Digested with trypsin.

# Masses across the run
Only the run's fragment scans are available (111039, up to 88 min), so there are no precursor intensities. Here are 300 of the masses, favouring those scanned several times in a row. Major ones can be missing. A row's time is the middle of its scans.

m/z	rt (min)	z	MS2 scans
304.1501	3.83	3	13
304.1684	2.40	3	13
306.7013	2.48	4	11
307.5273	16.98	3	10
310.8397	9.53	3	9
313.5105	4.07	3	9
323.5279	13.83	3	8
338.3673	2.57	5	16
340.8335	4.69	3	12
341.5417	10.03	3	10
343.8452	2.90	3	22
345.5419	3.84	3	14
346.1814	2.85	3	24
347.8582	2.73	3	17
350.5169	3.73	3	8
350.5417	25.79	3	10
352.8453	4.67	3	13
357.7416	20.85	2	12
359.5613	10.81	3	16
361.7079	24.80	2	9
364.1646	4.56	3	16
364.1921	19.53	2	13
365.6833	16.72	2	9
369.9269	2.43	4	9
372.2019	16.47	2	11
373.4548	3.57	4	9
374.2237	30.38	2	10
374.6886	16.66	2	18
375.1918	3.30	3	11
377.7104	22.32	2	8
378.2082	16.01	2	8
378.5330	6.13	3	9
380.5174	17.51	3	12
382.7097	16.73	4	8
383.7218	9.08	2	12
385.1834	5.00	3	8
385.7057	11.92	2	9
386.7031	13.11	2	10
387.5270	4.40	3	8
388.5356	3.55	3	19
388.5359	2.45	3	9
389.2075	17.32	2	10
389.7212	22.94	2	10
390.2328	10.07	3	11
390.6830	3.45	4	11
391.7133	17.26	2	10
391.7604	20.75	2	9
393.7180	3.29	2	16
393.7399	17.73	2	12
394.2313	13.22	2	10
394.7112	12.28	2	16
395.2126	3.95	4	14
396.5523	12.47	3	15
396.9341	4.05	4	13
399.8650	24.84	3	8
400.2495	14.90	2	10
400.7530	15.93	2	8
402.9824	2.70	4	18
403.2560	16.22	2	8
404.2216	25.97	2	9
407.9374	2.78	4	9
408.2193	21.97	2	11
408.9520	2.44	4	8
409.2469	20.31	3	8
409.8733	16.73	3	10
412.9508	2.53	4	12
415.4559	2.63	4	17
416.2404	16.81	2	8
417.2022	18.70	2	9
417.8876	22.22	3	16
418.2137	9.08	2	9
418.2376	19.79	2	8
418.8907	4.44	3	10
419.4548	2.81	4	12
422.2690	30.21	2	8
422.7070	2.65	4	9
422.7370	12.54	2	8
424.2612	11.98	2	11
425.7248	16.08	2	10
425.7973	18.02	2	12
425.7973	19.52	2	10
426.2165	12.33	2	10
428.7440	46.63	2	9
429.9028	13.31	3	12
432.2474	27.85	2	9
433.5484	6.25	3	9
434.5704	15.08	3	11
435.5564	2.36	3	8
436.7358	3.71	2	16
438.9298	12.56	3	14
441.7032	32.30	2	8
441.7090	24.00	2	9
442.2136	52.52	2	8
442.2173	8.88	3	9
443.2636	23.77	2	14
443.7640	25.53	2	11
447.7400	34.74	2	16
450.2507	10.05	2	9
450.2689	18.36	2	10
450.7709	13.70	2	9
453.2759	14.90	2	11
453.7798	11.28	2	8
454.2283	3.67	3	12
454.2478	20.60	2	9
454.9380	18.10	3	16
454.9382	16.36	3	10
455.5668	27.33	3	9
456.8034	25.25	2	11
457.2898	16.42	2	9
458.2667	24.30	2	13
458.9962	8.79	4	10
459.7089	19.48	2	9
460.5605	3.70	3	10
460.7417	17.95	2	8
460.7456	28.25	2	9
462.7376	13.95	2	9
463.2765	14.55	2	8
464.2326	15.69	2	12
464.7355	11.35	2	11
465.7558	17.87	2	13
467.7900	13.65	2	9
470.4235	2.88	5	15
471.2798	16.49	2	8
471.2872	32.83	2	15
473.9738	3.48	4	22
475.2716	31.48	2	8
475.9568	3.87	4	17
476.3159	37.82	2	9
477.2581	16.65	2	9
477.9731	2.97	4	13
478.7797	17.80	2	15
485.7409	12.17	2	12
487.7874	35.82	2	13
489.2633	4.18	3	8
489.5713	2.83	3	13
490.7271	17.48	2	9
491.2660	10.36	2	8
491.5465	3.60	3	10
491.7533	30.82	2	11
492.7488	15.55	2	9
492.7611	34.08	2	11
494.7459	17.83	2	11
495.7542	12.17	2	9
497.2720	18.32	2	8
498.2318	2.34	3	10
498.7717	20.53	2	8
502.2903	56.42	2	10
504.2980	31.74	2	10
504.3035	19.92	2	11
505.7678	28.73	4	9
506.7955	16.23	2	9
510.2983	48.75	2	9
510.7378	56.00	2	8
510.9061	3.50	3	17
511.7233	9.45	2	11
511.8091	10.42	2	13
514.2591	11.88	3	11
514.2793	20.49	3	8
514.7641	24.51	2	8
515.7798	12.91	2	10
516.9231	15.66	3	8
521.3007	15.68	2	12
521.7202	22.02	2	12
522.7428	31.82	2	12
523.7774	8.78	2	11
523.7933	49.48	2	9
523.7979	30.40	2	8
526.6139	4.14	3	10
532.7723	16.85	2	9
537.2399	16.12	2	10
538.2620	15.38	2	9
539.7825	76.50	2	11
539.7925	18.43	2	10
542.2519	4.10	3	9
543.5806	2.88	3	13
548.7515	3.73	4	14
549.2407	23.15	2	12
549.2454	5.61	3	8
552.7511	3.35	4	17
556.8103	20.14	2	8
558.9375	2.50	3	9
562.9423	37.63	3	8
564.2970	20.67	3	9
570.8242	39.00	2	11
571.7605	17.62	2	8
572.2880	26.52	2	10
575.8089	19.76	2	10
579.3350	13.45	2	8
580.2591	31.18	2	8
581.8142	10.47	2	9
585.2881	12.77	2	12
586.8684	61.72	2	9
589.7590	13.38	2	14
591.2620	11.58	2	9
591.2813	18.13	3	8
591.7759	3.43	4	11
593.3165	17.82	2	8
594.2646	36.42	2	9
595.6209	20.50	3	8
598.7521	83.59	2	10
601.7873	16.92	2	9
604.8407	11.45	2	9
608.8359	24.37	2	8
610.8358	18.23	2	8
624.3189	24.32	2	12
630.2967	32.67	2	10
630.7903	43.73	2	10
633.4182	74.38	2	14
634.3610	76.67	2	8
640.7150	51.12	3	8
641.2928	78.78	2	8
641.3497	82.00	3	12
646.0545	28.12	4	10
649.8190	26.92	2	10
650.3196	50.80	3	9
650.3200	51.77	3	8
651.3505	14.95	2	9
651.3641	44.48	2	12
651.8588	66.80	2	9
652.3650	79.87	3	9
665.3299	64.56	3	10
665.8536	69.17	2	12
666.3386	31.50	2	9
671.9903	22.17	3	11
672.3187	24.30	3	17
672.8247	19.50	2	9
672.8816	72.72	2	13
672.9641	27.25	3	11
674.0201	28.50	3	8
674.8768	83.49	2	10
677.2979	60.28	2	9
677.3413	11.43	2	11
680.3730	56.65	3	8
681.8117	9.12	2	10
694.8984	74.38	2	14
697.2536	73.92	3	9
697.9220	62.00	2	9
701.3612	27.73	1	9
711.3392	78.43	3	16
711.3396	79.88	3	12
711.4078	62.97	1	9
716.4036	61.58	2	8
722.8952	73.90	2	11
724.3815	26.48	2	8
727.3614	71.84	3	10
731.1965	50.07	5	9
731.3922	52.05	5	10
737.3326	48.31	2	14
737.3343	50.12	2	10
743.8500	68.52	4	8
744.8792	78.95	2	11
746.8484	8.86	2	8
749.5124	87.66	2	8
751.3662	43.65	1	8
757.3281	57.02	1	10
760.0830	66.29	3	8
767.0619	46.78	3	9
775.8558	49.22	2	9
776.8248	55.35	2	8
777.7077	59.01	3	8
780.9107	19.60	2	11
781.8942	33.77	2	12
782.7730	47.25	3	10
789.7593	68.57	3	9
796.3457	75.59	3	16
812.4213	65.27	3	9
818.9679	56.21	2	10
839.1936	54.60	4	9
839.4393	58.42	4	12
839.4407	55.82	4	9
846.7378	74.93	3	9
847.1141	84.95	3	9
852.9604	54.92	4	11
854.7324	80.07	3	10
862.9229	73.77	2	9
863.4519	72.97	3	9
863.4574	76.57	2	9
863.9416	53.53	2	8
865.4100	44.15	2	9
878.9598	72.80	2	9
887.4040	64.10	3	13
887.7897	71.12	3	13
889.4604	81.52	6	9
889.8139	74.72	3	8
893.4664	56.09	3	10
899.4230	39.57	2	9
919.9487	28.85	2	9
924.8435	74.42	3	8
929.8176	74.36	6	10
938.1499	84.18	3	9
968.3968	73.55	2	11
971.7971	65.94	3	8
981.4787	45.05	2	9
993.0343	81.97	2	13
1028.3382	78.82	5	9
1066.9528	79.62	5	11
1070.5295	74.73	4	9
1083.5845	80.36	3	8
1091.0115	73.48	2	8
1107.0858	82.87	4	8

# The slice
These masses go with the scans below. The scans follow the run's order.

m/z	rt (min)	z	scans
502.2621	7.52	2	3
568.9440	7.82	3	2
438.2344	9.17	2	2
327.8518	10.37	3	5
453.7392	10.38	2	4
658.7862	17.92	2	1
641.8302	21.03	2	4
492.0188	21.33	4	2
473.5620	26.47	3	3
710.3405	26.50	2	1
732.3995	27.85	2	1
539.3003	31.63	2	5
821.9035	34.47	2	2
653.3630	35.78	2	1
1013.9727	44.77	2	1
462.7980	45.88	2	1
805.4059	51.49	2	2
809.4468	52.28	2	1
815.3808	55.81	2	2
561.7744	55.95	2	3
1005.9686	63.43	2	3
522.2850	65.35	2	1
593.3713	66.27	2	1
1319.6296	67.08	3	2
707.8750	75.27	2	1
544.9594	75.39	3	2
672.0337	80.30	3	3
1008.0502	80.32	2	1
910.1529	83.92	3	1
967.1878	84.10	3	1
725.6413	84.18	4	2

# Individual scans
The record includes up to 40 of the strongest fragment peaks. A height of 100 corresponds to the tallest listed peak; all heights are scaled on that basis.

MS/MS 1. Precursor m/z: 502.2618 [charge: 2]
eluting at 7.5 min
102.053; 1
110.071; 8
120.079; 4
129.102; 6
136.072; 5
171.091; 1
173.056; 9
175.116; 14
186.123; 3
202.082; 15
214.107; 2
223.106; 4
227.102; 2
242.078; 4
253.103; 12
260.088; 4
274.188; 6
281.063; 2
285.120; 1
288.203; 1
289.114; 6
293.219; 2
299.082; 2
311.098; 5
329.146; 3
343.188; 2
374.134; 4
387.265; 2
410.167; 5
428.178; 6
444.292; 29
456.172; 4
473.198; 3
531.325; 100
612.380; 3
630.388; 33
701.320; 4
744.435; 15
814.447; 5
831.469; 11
Peaks accounted for:
531.325 y5
630.388 y6
444.292 y4
202.082 int(SN)
744.435 y7
175.116 y1
831.469 y8
173.056 b2
274.188 y2
814.447 y8-NH3
374.134 b4
242.078 b3-H2O
456.172 b5-NH3
260.088 b3
473.198 b5
612.380 y6-H2O
387.265 y3
Peptide call: GDSNVSGIVR (prob. 0.99)

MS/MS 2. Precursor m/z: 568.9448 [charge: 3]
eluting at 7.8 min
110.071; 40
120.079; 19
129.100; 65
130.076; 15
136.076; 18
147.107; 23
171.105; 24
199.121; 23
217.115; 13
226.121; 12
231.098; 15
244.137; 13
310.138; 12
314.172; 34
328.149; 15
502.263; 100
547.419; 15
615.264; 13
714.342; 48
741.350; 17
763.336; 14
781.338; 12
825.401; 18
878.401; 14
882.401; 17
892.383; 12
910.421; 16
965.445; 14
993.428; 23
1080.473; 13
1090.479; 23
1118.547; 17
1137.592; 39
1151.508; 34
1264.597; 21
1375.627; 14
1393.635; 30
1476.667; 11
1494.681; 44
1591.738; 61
Peaks accounted for:
502.263 y5
1591.738 y15
714.342 y7
1494.681 y14
110.071 immonium H
1151.508 y11
314.172 int(EIA)
1393.635 y13
1264.597 y12
231.098 int(TE)
328.149 int(PTE)
1375.627 y13-H2O
965.445 y9
1080.473 y10
310.138 int(PDP)
1476.667 y14-H2O
Peptide call: IPTEIADNHPDPGSNK (prob. 0.99)

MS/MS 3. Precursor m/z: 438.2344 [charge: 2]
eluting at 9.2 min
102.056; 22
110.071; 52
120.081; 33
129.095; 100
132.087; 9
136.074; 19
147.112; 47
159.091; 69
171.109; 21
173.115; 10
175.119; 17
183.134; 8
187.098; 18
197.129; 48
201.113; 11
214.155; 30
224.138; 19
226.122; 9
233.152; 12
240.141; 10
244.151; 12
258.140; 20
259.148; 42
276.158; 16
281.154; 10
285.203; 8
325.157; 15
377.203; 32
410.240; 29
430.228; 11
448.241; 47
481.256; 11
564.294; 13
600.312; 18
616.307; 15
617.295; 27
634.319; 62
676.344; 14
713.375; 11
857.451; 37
Peaks accounted for:
159.091 immonium W
634.319 y5
147.112 y1
448.241 y4
377.203 y3
214.155 a2
617.295 y5-NH3
102.056 immonium E
258.140 y2-H2O
224.138 b2-H2O
600.312 b5
276.158 y2
616.307 y5-H2O
481.256 b4-H2O
430.228 y4-H2O
Peptide call: QIWATEK (prob. 0.99)

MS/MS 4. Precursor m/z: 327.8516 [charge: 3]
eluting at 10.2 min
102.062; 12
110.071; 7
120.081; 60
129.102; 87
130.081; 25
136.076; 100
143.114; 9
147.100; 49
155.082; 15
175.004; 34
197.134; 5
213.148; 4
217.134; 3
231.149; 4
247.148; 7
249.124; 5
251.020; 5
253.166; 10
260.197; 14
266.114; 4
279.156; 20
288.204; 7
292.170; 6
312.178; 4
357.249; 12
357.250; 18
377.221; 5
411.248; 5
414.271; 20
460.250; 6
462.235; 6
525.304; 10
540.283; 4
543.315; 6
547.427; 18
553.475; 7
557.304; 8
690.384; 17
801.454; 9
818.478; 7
Peaks accounted for:
136.076 immonium Y
129.102 y1-H2O
120.081 immonium F
414.271 y4
357.250 y3
690.384 y6
155.082 int(GP)
260.197 y2
525.304 y5-H2O
801.454 y7-NH3
818.478 y7
543.315 y5
462.235 int(KFEG)
Peptide call: YKFEGPIK (prob. 0.99)

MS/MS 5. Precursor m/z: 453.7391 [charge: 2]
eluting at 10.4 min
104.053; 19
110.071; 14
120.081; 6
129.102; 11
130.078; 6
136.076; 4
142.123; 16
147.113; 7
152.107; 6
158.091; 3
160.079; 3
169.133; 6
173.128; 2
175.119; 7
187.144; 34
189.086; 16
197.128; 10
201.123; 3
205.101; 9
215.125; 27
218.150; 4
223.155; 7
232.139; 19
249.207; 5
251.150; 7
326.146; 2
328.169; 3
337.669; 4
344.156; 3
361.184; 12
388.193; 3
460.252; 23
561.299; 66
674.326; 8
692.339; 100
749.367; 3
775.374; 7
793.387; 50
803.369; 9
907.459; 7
Peaks accounted for:
692.339 y6
561.299 y5
793.387 y7
187.144 a2
460.252 y4
232.139 y2
104.053 immonium M
361.184 y3
197.128 b2-H2O
674.326 y6-H2O
175.119 y1
775.374 y7-H2O
337.669 y6-H2O 2+
344.156 y3-NH3
388.193 y7-H2O 2+
158.091 y1-NH3
201.123 int(TV)
328.169 b3-H2O
173.128 int(TV-CO)
Peptide call: LTMTVEGR (prob. 0.99)

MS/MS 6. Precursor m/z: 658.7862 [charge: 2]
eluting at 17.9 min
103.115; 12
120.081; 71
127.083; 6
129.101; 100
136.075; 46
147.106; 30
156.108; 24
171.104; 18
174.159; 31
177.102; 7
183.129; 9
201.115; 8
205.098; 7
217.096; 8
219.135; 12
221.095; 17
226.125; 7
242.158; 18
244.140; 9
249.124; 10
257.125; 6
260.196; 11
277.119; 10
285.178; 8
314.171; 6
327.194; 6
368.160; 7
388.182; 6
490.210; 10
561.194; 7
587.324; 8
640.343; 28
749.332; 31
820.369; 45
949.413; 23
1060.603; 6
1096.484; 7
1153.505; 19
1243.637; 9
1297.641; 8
Peaks accounted for:
129.101 y1-H2O
120.081 immonium F
136.075 immonium Y
820.369 y8
749.332 y7
949.413 y9
1153.505 y11
221.095 b2
260.196 y2
368.160 b3
1096.484 y10
Peptide call: YGFEAGSDDDIK (prob. 0.99)

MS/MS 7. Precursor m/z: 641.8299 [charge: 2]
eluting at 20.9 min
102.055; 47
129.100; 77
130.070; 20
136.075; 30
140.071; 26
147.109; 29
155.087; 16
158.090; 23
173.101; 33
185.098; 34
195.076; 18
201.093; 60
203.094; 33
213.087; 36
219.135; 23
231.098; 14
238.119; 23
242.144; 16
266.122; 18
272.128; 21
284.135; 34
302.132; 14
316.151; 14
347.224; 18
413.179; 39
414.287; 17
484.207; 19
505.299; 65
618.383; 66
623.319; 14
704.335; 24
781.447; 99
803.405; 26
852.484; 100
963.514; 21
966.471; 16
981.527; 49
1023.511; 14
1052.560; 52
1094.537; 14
Peaks accounted for:
852.484 y8
781.447 y7
618.383 y6
505.299 y5
1052.560 y10
981.527 y9
102.055 a1
213.087 b2-H2O
136.075 immonium Y
963.514 y9-H2O
484.207 b5-H2O
231.098 b2
302.132 b3
Peptide call: ETAEAYLGTTVK (prob. 0.99)
Likely co-fragmented peptide: SDLYVSDAFHK/2 at m/z 641.31, with b3 316.151, y6 704.335, y7 803.405, y8 966.471

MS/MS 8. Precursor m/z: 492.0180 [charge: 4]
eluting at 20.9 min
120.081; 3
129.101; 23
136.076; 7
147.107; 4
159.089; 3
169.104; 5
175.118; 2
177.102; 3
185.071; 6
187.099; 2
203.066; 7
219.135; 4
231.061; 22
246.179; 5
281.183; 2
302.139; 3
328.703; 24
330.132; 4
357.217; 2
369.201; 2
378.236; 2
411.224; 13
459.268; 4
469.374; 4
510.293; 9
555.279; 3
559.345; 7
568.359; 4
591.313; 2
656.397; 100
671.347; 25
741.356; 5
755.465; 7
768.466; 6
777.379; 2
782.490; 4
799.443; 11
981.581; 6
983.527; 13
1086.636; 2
Peaks accounted for:
656.397 y6
328.703 y6 2+
129.101 y1-H2O
510.293 int(PVEIA)
136.076 immonium Y
755.465 y7
559.345 y5
378.236 y7 2+
1086.636 y10
Peptide call: YTNKEELPPHVPVEIAK via the M+1 peak (prob. 0.90)

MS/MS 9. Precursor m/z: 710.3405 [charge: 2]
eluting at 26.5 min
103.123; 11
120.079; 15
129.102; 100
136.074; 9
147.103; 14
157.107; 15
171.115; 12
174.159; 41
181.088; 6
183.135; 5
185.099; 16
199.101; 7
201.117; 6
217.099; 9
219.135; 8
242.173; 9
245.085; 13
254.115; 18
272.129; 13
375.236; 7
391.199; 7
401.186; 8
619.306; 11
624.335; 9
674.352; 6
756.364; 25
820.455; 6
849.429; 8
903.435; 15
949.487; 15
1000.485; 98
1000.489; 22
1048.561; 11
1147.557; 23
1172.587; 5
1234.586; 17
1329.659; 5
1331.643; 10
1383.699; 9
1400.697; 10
Peaks accounted for:
1000.485 y8
756.364 y6
1147.557 y9
254.115 b3-H2O
1234.586 y10
120.079 immonium F
157.107 y1-H2O
903.435 y7
619.306 y5
1331.643 y11
401.186 b4-H2O
375.236 y3
Peptide call: SPSFPFHEDVTR via the M+1 peak (prob. 0.99)

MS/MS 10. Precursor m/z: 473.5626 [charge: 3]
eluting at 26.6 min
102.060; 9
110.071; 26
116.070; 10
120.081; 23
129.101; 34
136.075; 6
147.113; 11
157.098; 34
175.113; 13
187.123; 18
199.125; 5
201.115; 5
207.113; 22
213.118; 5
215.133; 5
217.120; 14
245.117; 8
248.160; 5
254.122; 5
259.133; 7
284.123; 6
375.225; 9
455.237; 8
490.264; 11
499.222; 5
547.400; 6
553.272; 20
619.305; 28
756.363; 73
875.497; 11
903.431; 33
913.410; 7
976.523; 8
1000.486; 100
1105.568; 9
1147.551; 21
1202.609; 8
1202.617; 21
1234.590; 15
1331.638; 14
Peaks accounted for:
1000.486 y8
756.363 y6
157.098 a2
903.431 y7
619.305 y5
110.071 immonium H
120.081 immonium F
1147.551 y9
1234.590 y10
1331.638 y11
490.264 y4
Peptide call: SPSFPFHEDVTR (prob. 0.99)

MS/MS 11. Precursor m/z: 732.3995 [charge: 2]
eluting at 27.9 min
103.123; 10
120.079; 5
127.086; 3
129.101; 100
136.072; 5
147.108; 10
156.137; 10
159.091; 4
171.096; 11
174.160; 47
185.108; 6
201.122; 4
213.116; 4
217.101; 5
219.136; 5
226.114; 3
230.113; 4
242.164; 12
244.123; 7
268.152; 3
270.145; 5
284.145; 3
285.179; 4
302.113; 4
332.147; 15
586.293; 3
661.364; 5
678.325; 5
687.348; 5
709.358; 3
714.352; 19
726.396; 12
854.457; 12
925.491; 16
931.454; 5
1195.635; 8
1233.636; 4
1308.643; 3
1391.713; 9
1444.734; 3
Peaks accounted for: none
Peptide call: no reliable match

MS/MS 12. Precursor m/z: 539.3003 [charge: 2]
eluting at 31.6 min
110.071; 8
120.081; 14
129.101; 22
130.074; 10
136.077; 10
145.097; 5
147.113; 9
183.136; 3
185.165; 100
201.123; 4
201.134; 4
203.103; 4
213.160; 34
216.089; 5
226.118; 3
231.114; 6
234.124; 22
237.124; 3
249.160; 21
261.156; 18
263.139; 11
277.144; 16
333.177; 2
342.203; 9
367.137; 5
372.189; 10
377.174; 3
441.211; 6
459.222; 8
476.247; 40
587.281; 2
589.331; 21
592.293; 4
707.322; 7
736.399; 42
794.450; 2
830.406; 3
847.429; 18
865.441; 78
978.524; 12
Peaks accounted for:
185.165 a2
865.441 y7
736.399 y6
476.247 y4
213.160 b2
129.101 y1-H2O
589.331 y5
261.156 y2
847.429 y7-H2O
120.081 immonium F
978.524 y8
372.189 y3-NH3
342.203 b3
147.113 y1
459.222 y4-NH3
201.123 int(LS)
Peptide call: VIEFLSQNK (prob. 0.99)

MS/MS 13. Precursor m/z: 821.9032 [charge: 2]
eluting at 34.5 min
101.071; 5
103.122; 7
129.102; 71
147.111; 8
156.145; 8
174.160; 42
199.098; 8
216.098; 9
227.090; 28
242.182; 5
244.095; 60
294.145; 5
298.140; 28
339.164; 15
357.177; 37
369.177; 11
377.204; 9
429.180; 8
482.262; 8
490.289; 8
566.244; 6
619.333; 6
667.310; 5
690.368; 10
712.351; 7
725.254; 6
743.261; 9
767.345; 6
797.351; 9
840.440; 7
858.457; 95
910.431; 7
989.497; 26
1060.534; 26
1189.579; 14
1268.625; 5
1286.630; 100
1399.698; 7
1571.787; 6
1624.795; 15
Peaks accounted for:
1286.630 y12
858.457 y8
129.102 y1-H2O
244.095 b2
357.177 b3
298.140 int(PEA)
1060.534 y10
989.497 y9
339.164 b3-H2O
1189.579 y11
369.177 int(PAAE)
690.368 y6
216.098 a2
377.204 y3
429.180 int(PEAM)
482.262 int(PAAEI)
490.289 y4
147.111 y1
840.440 y8-H2O
619.333 y5
566.244 b5-NH3
767.345 b7-H2O
1268.625 y12-H2O
101.071 a1
Peptide call: QDLPEAMPAAEITEK (prob. 0.99)

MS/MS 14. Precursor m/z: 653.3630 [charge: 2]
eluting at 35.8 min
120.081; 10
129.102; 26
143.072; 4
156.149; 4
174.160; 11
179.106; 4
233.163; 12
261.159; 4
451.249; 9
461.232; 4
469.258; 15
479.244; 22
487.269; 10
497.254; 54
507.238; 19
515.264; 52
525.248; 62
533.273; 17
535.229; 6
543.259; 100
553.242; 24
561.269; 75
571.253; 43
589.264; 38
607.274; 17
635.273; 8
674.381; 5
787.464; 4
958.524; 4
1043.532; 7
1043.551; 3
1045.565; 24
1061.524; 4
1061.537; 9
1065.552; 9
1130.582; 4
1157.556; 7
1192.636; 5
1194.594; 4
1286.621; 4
Peaks accounted for:
1045.565 y10
479.244 b9-NH3 2+
233.163 a2
120.081 immonium F
1061.537 b10
1043.532 b10-H2O
1192.636 y11
261.159 b2
787.464 y7
958.524 y9
Peptide call: IFSGNRPTTSIL (prob. 0.80)

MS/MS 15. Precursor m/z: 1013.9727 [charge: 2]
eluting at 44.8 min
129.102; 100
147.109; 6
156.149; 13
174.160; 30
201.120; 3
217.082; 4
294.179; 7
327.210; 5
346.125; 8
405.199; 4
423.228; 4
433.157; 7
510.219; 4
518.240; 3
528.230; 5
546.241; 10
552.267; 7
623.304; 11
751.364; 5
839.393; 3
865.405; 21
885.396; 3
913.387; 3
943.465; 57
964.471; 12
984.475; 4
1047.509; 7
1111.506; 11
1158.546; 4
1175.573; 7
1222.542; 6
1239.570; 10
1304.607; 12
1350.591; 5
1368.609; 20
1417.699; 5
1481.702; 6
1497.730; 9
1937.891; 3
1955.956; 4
Peaks accounted for:
129.102 y1-H2O
865.405 y7
1368.609 y11
964.471 y8
1304.607 y11-CH4SO
1111.506 y9
623.304 y5
546.241 b5
1239.570 y10
346.125 int(SEE)
294.179 y2
1047.509 y9-CH4SO
433.157 int(SSEE)
552.267 y4
1175.573 y10-CH4SO
1481.702 y12
1222.542 y10-NH3
751.364 y6
1350.591 y11-H2O
528.230 b5-H2O
1417.699 y12-CH4SO
423.228 y3
Peptide call: LSSEEIEQM(+15.99)VNQAEEFK (prob. 0.90)

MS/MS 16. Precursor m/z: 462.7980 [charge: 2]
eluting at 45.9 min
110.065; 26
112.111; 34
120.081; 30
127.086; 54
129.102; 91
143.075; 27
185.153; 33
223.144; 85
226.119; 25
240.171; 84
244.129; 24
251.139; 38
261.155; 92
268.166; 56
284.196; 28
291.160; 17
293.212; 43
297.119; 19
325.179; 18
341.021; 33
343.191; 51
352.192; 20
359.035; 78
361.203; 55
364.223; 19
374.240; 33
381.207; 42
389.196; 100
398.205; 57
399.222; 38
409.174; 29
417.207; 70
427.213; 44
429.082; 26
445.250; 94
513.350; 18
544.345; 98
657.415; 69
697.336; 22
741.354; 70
Peaks accounted for:
544.345 y5
261.155 y2
129.102 y1-H2O
223.144 y4 2+
240.171 a2
268.166 b2
127.086 a1
251.139 b2-NH3
374.240 y3
284.196 int(IVA)
244.129 y2-NH3
364.223 b3-NH3
Peptide call: (+26.02)-QLIVAINK (prob. 0.75)

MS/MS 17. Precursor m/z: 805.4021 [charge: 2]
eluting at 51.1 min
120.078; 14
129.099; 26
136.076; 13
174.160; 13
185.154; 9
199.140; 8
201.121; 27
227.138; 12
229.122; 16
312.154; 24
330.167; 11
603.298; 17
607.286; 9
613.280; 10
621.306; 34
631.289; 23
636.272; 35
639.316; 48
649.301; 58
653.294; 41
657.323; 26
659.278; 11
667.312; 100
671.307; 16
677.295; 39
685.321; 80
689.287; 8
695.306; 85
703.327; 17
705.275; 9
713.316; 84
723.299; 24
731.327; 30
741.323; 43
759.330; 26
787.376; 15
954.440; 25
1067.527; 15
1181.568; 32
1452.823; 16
Peaks accounted for:
1181.568 y10
201.121 a2
954.440 y8
312.154 b3-H2O
229.122 b2
1067.527 y9
120.078 immonium F
330.167 b3
Peptide call: DLTVNIDESFETVK (prob. 0.90)

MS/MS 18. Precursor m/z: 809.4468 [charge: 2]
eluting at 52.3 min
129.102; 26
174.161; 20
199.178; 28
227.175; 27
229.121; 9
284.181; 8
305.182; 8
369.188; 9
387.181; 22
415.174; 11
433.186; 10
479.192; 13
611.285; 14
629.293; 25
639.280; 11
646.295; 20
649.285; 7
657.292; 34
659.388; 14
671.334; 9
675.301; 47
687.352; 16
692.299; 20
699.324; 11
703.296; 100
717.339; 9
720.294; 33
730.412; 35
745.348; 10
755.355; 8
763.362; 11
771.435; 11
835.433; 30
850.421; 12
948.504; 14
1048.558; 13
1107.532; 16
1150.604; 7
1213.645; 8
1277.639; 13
Peaks accounted for:
199.178 a2
227.175 b2
129.102 y1-H2O
687.352 y12-NH3 2+
1107.532 y9
1277.639 y11
1213.645 y11-CH4SO
Peptide call: LIIGLTDQELLM(+15.99)NK via the M+1 peak (prob. 0.60)

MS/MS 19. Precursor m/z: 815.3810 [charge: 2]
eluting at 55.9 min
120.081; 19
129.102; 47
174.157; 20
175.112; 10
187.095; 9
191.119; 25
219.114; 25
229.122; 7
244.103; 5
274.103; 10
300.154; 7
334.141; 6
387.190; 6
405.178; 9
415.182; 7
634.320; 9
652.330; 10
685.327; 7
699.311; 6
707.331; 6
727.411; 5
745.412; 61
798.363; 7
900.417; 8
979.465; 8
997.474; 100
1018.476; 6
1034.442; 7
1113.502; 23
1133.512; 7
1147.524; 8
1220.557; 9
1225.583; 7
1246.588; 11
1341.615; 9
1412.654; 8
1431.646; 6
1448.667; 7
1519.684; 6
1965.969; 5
Peaks accounted for:
997.474 y8
191.119 a2
219.114 b2
120.081 immonium F
405.178 b4
979.465 y8-H2O
900.417 y7
415.182 int(ADLD)
1225.583 y10
300.154 int(ADL)
685.327 y5
334.141 int(FAD)
Peptide call: AFADLDPSQYFEAR (prob. 0.90)

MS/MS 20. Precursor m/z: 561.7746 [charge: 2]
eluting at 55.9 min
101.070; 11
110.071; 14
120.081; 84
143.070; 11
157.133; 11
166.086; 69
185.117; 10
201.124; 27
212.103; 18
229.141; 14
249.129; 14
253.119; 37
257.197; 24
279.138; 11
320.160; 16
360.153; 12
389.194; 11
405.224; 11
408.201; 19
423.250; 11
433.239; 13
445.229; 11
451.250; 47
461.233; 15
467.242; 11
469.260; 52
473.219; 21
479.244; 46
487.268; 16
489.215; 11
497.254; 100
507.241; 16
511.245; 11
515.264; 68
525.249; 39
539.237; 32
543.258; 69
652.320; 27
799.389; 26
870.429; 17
Peaks accounted for:
120.081 immonium F
166.086 y1
253.119 y2
539.237 b5
652.320 b6
799.389 b7
408.201 b4
870.429 b8
110.071 immonium H
511.245 a5
467.242 y8-H2O 2+
Peptide call: NGVHMIFASF (prob. 0.99)

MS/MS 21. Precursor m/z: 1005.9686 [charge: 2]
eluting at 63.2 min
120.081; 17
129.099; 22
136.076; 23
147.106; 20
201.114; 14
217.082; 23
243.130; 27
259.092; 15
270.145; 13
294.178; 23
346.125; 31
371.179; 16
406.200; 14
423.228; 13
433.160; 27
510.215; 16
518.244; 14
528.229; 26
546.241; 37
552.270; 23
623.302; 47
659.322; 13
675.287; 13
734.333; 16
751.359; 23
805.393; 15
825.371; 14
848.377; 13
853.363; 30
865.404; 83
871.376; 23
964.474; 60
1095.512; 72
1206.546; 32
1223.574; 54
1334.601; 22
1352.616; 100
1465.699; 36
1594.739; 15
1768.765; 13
Compared with scan 15, this peptide measures about 16.01 Da lighter. The peaks in common include that scan's b5, y2, y3, y4, y5, y6, y7 and y8. Moved by the same mass: that scan's y9 to 1095.512, y10 to 1223.574, y11 to 1352.616, y12 to 1465.699.
Peaks accounted for:
1352.616 y11
865.404 y7
1095.512 y9
964.474 y8
1223.574 y10
623.302 y5
546.241 b5
1465.699 y12
1206.546 y10-NH3
346.125 int(SEE)
433.160 int(SSEE)
528.229 b5-H2O
294.178 y2
552.270 y4
751.359 y6
217.082 int(SE)
1334.601 y11-H2O
120.081 immonium F
734.333 y6-NH3
1594.739 y13
259.092 int(EE)
518.244 a5
406.200 y3-NH3
659.322 b6
270.145 b3-H2O
848.377 y7-NH3
423.228 y3
Peptide call: LSSEEIEQMVNQAEEFK (prob. 0.99)

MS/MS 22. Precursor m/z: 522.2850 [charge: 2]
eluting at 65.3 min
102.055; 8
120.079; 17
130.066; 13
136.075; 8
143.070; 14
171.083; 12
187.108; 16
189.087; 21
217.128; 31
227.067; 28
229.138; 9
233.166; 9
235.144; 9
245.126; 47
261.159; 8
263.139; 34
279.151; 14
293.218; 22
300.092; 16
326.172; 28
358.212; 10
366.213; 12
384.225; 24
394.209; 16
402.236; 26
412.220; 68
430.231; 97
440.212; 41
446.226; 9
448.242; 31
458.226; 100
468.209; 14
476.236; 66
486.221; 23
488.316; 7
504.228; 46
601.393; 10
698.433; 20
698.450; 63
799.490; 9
Peaks accounted for:
698.450 y6
227.067 b2-H2O
601.393 y5
799.490 y7
102.055 a1
488.316 y4
Peptide call: (+42.01)-SDTPLDLLK (prob. 0.70)

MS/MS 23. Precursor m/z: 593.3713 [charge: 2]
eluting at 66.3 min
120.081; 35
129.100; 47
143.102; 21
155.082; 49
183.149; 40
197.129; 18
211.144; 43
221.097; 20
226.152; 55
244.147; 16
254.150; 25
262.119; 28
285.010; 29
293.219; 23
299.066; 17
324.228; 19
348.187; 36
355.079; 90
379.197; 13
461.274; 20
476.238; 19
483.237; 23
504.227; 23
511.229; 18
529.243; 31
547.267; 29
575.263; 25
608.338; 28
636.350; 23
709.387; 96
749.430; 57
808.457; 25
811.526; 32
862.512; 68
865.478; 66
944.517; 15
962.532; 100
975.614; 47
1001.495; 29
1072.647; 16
Peaks accounted for:
862.512 y7
749.430 y6
211.144 b2
183.149 a2
120.081 immonium F
636.350 y5
324.228 b3
1072.647 y9
Peptide call: LPLILNFTVR (prob. 0.95)

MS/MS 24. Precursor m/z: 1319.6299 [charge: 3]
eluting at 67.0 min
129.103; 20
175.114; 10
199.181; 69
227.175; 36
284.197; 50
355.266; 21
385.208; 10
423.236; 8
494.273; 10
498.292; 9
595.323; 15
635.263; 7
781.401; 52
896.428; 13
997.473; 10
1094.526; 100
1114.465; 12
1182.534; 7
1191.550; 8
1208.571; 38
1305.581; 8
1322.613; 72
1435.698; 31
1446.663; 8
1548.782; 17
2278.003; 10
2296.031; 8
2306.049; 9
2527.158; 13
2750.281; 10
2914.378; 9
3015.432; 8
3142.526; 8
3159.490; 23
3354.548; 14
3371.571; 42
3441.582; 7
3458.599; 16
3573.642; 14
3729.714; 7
Peaks accounted for:
1094.526 y9
1322.613 y11
199.181 a2
781.401 y6
284.197 b3
1208.571 y10
227.175 b2
1435.698 y12
1548.782 y13
595.323 y5
3354.548 y29-H2O
2527.158 y21
896.428 y7
385.208 int(IGVD)
494.273 y4
997.473 y8
2750.281 y23-H2O
498.292 b5
1305.581 y11-NH3
423.236 y3
1191.550 y10-NH3
3441.582 y30-H2O
Peptide call: IIGVDSPDGSTFQLYGHNENTYLINNPTDWTATFR (prob. 0.90)

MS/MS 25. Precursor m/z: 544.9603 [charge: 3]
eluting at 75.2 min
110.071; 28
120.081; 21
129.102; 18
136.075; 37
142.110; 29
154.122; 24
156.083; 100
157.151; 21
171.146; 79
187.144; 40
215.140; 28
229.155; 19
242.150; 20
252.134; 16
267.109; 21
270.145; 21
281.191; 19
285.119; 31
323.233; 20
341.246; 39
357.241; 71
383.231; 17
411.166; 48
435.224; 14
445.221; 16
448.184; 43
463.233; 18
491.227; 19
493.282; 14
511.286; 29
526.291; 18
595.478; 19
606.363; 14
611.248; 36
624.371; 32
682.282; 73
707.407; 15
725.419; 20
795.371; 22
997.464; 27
Peaks accounted for:
682.282 y5
448.184 y3
187.144 a2
136.075 immonium Y
611.248 y4
285.119 y2
511.286 int(PATLGA)
110.071 immonium H
215.140 b2
795.371 y6
267.109 y2-H2O
270.145 int(TPA)
725.419 b8
242.150 int(LGA)
383.231 b4
252.134 int(TPA-H2O)
707.407 b8-H2O
Peptide call: ITPATLGALIAYYEH (prob. 0.99)

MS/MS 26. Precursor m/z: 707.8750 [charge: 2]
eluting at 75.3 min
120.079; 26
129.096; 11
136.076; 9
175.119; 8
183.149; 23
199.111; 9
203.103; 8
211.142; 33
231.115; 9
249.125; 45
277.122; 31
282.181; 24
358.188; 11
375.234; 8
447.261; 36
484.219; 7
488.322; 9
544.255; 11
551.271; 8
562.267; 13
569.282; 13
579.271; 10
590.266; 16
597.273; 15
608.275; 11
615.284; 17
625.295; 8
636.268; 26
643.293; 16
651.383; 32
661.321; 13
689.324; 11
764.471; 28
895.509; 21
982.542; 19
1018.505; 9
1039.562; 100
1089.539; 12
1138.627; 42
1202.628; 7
Peaks accounted for:
1039.562 y9
249.125 a2
1138.627 y10
651.383 y5
277.122 b2
764.471 y6
120.079 immonium F
895.509 y7
982.542 y8
488.322 y4
136.076 immonium Y
175.119 y1
375.234 y3
Peptide call: EFVGSMLYLLSR (prob. 0.99)

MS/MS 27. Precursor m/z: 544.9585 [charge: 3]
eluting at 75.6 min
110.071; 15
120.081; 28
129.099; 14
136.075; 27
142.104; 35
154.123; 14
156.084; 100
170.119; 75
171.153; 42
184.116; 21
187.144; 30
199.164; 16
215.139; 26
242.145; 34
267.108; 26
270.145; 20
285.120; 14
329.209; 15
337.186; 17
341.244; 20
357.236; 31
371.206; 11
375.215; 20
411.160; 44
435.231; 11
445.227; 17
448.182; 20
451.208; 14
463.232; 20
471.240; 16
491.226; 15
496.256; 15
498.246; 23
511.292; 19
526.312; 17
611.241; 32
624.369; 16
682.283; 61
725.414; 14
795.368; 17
Same precursor as scan 25 and at about the same time. Recurring here: that scan's b2, b8, y2, y3, y4, y5 and y6.
Peaks accounted for:
682.283 y5
611.241 y4
187.144 a2
136.075 immonium Y
215.139 b2
267.108 y2-H2O
448.182 y3
270.145 int(TPA)
511.292 int(PATLGA)
795.368 y6
110.071 immonium H
725.414 b8
285.120 y2
Peptide call: ITPATLGALIAYYEH (prob. 0.99)

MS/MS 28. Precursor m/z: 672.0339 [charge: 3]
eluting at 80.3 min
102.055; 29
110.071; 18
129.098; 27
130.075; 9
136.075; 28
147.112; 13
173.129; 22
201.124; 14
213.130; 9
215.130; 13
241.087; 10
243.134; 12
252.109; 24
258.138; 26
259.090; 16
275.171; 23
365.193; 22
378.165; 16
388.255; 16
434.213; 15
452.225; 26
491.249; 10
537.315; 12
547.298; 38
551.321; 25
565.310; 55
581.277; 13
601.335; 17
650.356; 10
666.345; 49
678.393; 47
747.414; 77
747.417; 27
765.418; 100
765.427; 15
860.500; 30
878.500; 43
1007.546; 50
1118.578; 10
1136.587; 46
Peaks accounted for:
765.418 y6
747.414 b7-H2O
565.310 b5
1007.546 b9
666.345 y5
678.393 b6
1136.587 b10
878.500 b8
547.298 b5-H2O
860.500 b8-H2O
102.055 immonium E
136.075 immonium Y
452.225 b4
551.321 y4
252.109 b2
275.171 y2
365.193 b3
173.129 int(IS-CO)
110.071 immonium H
378.165 int(VDY)
388.255 y3
434.213 b4-H2O
765.427 b7
201.124 int(IS)
147.112 y1
243.134 int(IE)
537.315 a5
491.249 int(LVDY)
1118.578 b10-H2O
Peptide call: HNISIISIEELVDYIQK (prob. 0.99)

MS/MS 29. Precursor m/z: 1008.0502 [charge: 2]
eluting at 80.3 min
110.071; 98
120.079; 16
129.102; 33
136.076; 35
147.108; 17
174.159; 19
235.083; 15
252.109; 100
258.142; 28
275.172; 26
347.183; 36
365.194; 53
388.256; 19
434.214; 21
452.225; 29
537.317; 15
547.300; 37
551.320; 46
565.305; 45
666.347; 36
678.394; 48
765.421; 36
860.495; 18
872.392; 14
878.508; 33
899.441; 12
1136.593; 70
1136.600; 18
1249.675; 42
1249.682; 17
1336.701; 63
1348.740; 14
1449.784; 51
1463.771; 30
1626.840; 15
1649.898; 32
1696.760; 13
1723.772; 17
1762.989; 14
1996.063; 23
Peaks accounted for:
252.109 b2
110.071 immonium H
1136.593 b10
1336.701 y11
365.194 b3
1449.784 y12
678.394 b6
551.320 y4
565.305 b5
1249.675 y10
547.300 b5-H2O
347.183 b3-H2O
765.421 b7
666.347 y5
136.076 immonium Y
129.102 y1-H2O
878.508 b8
1649.898 y14
1463.771 b13
452.225 b4
258.142 y2-NH3
275.172 y2
434.214 b4-H2O
388.256 y3
860.495 b8-H2O
1249.682 b11
1626.840 b14
235.083 b2-NH3
537.317 a5
1762.989 y15
1348.740 b12
Peptide call: HNISIISIEELVDYIQK via the M+1 peak (prob. 0.99)

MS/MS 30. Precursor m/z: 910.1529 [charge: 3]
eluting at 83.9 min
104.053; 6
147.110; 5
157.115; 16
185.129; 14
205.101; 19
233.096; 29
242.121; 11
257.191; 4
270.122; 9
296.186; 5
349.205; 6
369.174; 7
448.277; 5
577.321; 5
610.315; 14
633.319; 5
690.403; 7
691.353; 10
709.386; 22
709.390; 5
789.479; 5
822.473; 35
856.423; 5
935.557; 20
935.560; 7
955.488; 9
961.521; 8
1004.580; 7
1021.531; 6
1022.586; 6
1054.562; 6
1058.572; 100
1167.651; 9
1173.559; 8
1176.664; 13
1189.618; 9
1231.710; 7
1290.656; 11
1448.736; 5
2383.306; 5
Peaks accounted for:
1058.572 y10
233.096 b2
205.101 a2
1290.656 y12
1167.651 b11
955.488 b9
1189.618 y11
961.521 y9
690.403 y6
369.174 int(PGDV)
104.053 immonium M
1054.562 b10
349.205 y3
577.321 y5
448.277 y4
789.479 y7
147.110 y1
1448.736 y14
856.423 b8
2383.306 y23
Peptide call: TMLPPTSQVVLLSATMPGDVLEVTTK (prob. 0.99)

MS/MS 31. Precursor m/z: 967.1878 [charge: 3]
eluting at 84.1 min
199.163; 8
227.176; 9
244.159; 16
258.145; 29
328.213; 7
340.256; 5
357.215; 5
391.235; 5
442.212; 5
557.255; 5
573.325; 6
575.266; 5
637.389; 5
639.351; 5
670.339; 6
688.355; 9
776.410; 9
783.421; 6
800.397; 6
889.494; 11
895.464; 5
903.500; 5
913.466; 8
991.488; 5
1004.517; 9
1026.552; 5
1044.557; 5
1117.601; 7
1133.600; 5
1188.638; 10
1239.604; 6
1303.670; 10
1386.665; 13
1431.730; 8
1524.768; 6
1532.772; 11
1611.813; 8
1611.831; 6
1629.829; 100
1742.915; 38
Peaks accounted for:
1629.829 y14
1742.915 y15
258.145 b3
889.494 y7
1532.772 y13
1303.670 y11
1188.638 y10
227.176 int(LL)
1004.517 y8
776.410 y6
1431.730 y12
1611.813 y14-H2O
913.466 b10-H2O
1117.601 y9
1026.552 b11-H2O
391.235 y3
1044.557 b11
357.215 b4
639.351 y5
Peptide call: SGIVDSGTTLLILPTQDALDLHTFFPK (prob. 0.99)

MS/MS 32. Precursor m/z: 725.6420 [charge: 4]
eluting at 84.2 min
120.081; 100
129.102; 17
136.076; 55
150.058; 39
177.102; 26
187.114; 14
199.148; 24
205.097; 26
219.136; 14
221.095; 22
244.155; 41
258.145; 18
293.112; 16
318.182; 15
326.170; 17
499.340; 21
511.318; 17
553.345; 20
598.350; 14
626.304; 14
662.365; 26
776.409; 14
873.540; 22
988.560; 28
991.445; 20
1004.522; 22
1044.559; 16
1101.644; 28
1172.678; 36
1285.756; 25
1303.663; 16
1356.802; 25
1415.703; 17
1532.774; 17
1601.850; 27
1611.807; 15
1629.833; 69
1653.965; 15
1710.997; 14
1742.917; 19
The same neutral mass as scan 31, in a different charge state and at about the same time. Shared peaks include scan 31's b3, b11, y6, y8, y11, y13, y14 and y15.
Peaks accounted for:
120.081 immonium F
1629.833 y14
1004.522 y8
1742.917 y15
258.145 b3
1532.774 y13
129.102 y1-H2O
1303.663 y11
1044.559 b11
1611.807 y14-H2O
776.409 y6
Peptide call: SGIVDSGTTLLILPTQDALDLHTFFPK (prob. 0.90)

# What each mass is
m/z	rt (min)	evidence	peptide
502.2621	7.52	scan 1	GDSNVSGIVR
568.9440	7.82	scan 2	IPTEIADNHPDPGSNK
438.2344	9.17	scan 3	QIWATEK
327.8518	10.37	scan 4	YKFEGPIK
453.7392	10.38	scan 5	LTMTVEGR
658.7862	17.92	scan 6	YGFEAGSDDDIK
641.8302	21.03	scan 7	ETAEAYLGTTVK
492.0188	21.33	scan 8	YTNKEELPPHVPVEIAK via the M+1 peak
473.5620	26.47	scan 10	SPSFPFHEDVTR
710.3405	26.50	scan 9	SPSFPFHEDVTR via the M+1 peak
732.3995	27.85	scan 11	unknown
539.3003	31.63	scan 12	VIEFLSQNK
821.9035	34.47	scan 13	QDLPEAMPAAEITEK
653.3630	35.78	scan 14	IFSGNRPTTSIL (uncertain)
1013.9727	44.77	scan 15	LSSEEIEQM(+15.99)VNQAEEFK
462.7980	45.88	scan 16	(+26.02)-QLIVAINK (uncertain)
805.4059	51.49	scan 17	DLTVNIDESFETVK
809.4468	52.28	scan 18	LIIGLTDQELLM(+15.99)NK via the M+1 peak (uncertain)
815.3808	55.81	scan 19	AFADLDPSQYFEAR
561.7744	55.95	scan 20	NGVHMIFASF
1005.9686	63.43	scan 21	LSSEEIEQMVNQAEEFK
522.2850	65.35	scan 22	(+42.01)-SDTPLDLLK (uncertain)
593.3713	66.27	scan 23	LPLILNFTVR
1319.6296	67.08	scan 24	IIGVDSPDGSTFQLYGHNENTYLINNPTDWTATFR
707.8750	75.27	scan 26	EFVGSMLYLLSR
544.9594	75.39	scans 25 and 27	ITPATLGALIAYYEH
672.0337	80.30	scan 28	HNISIISIEELVDYIQK
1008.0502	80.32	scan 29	HNISIISIEELVDYIQK via the M+1 peak
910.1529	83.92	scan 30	TMLPPTSQVVLLSATMPGDVLEVTTK
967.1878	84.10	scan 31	SGIVDSGTTLLILPTQDALDLHTFFPK
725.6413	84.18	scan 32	SGIVDSGTTLLILPTQDALDLHTFFPK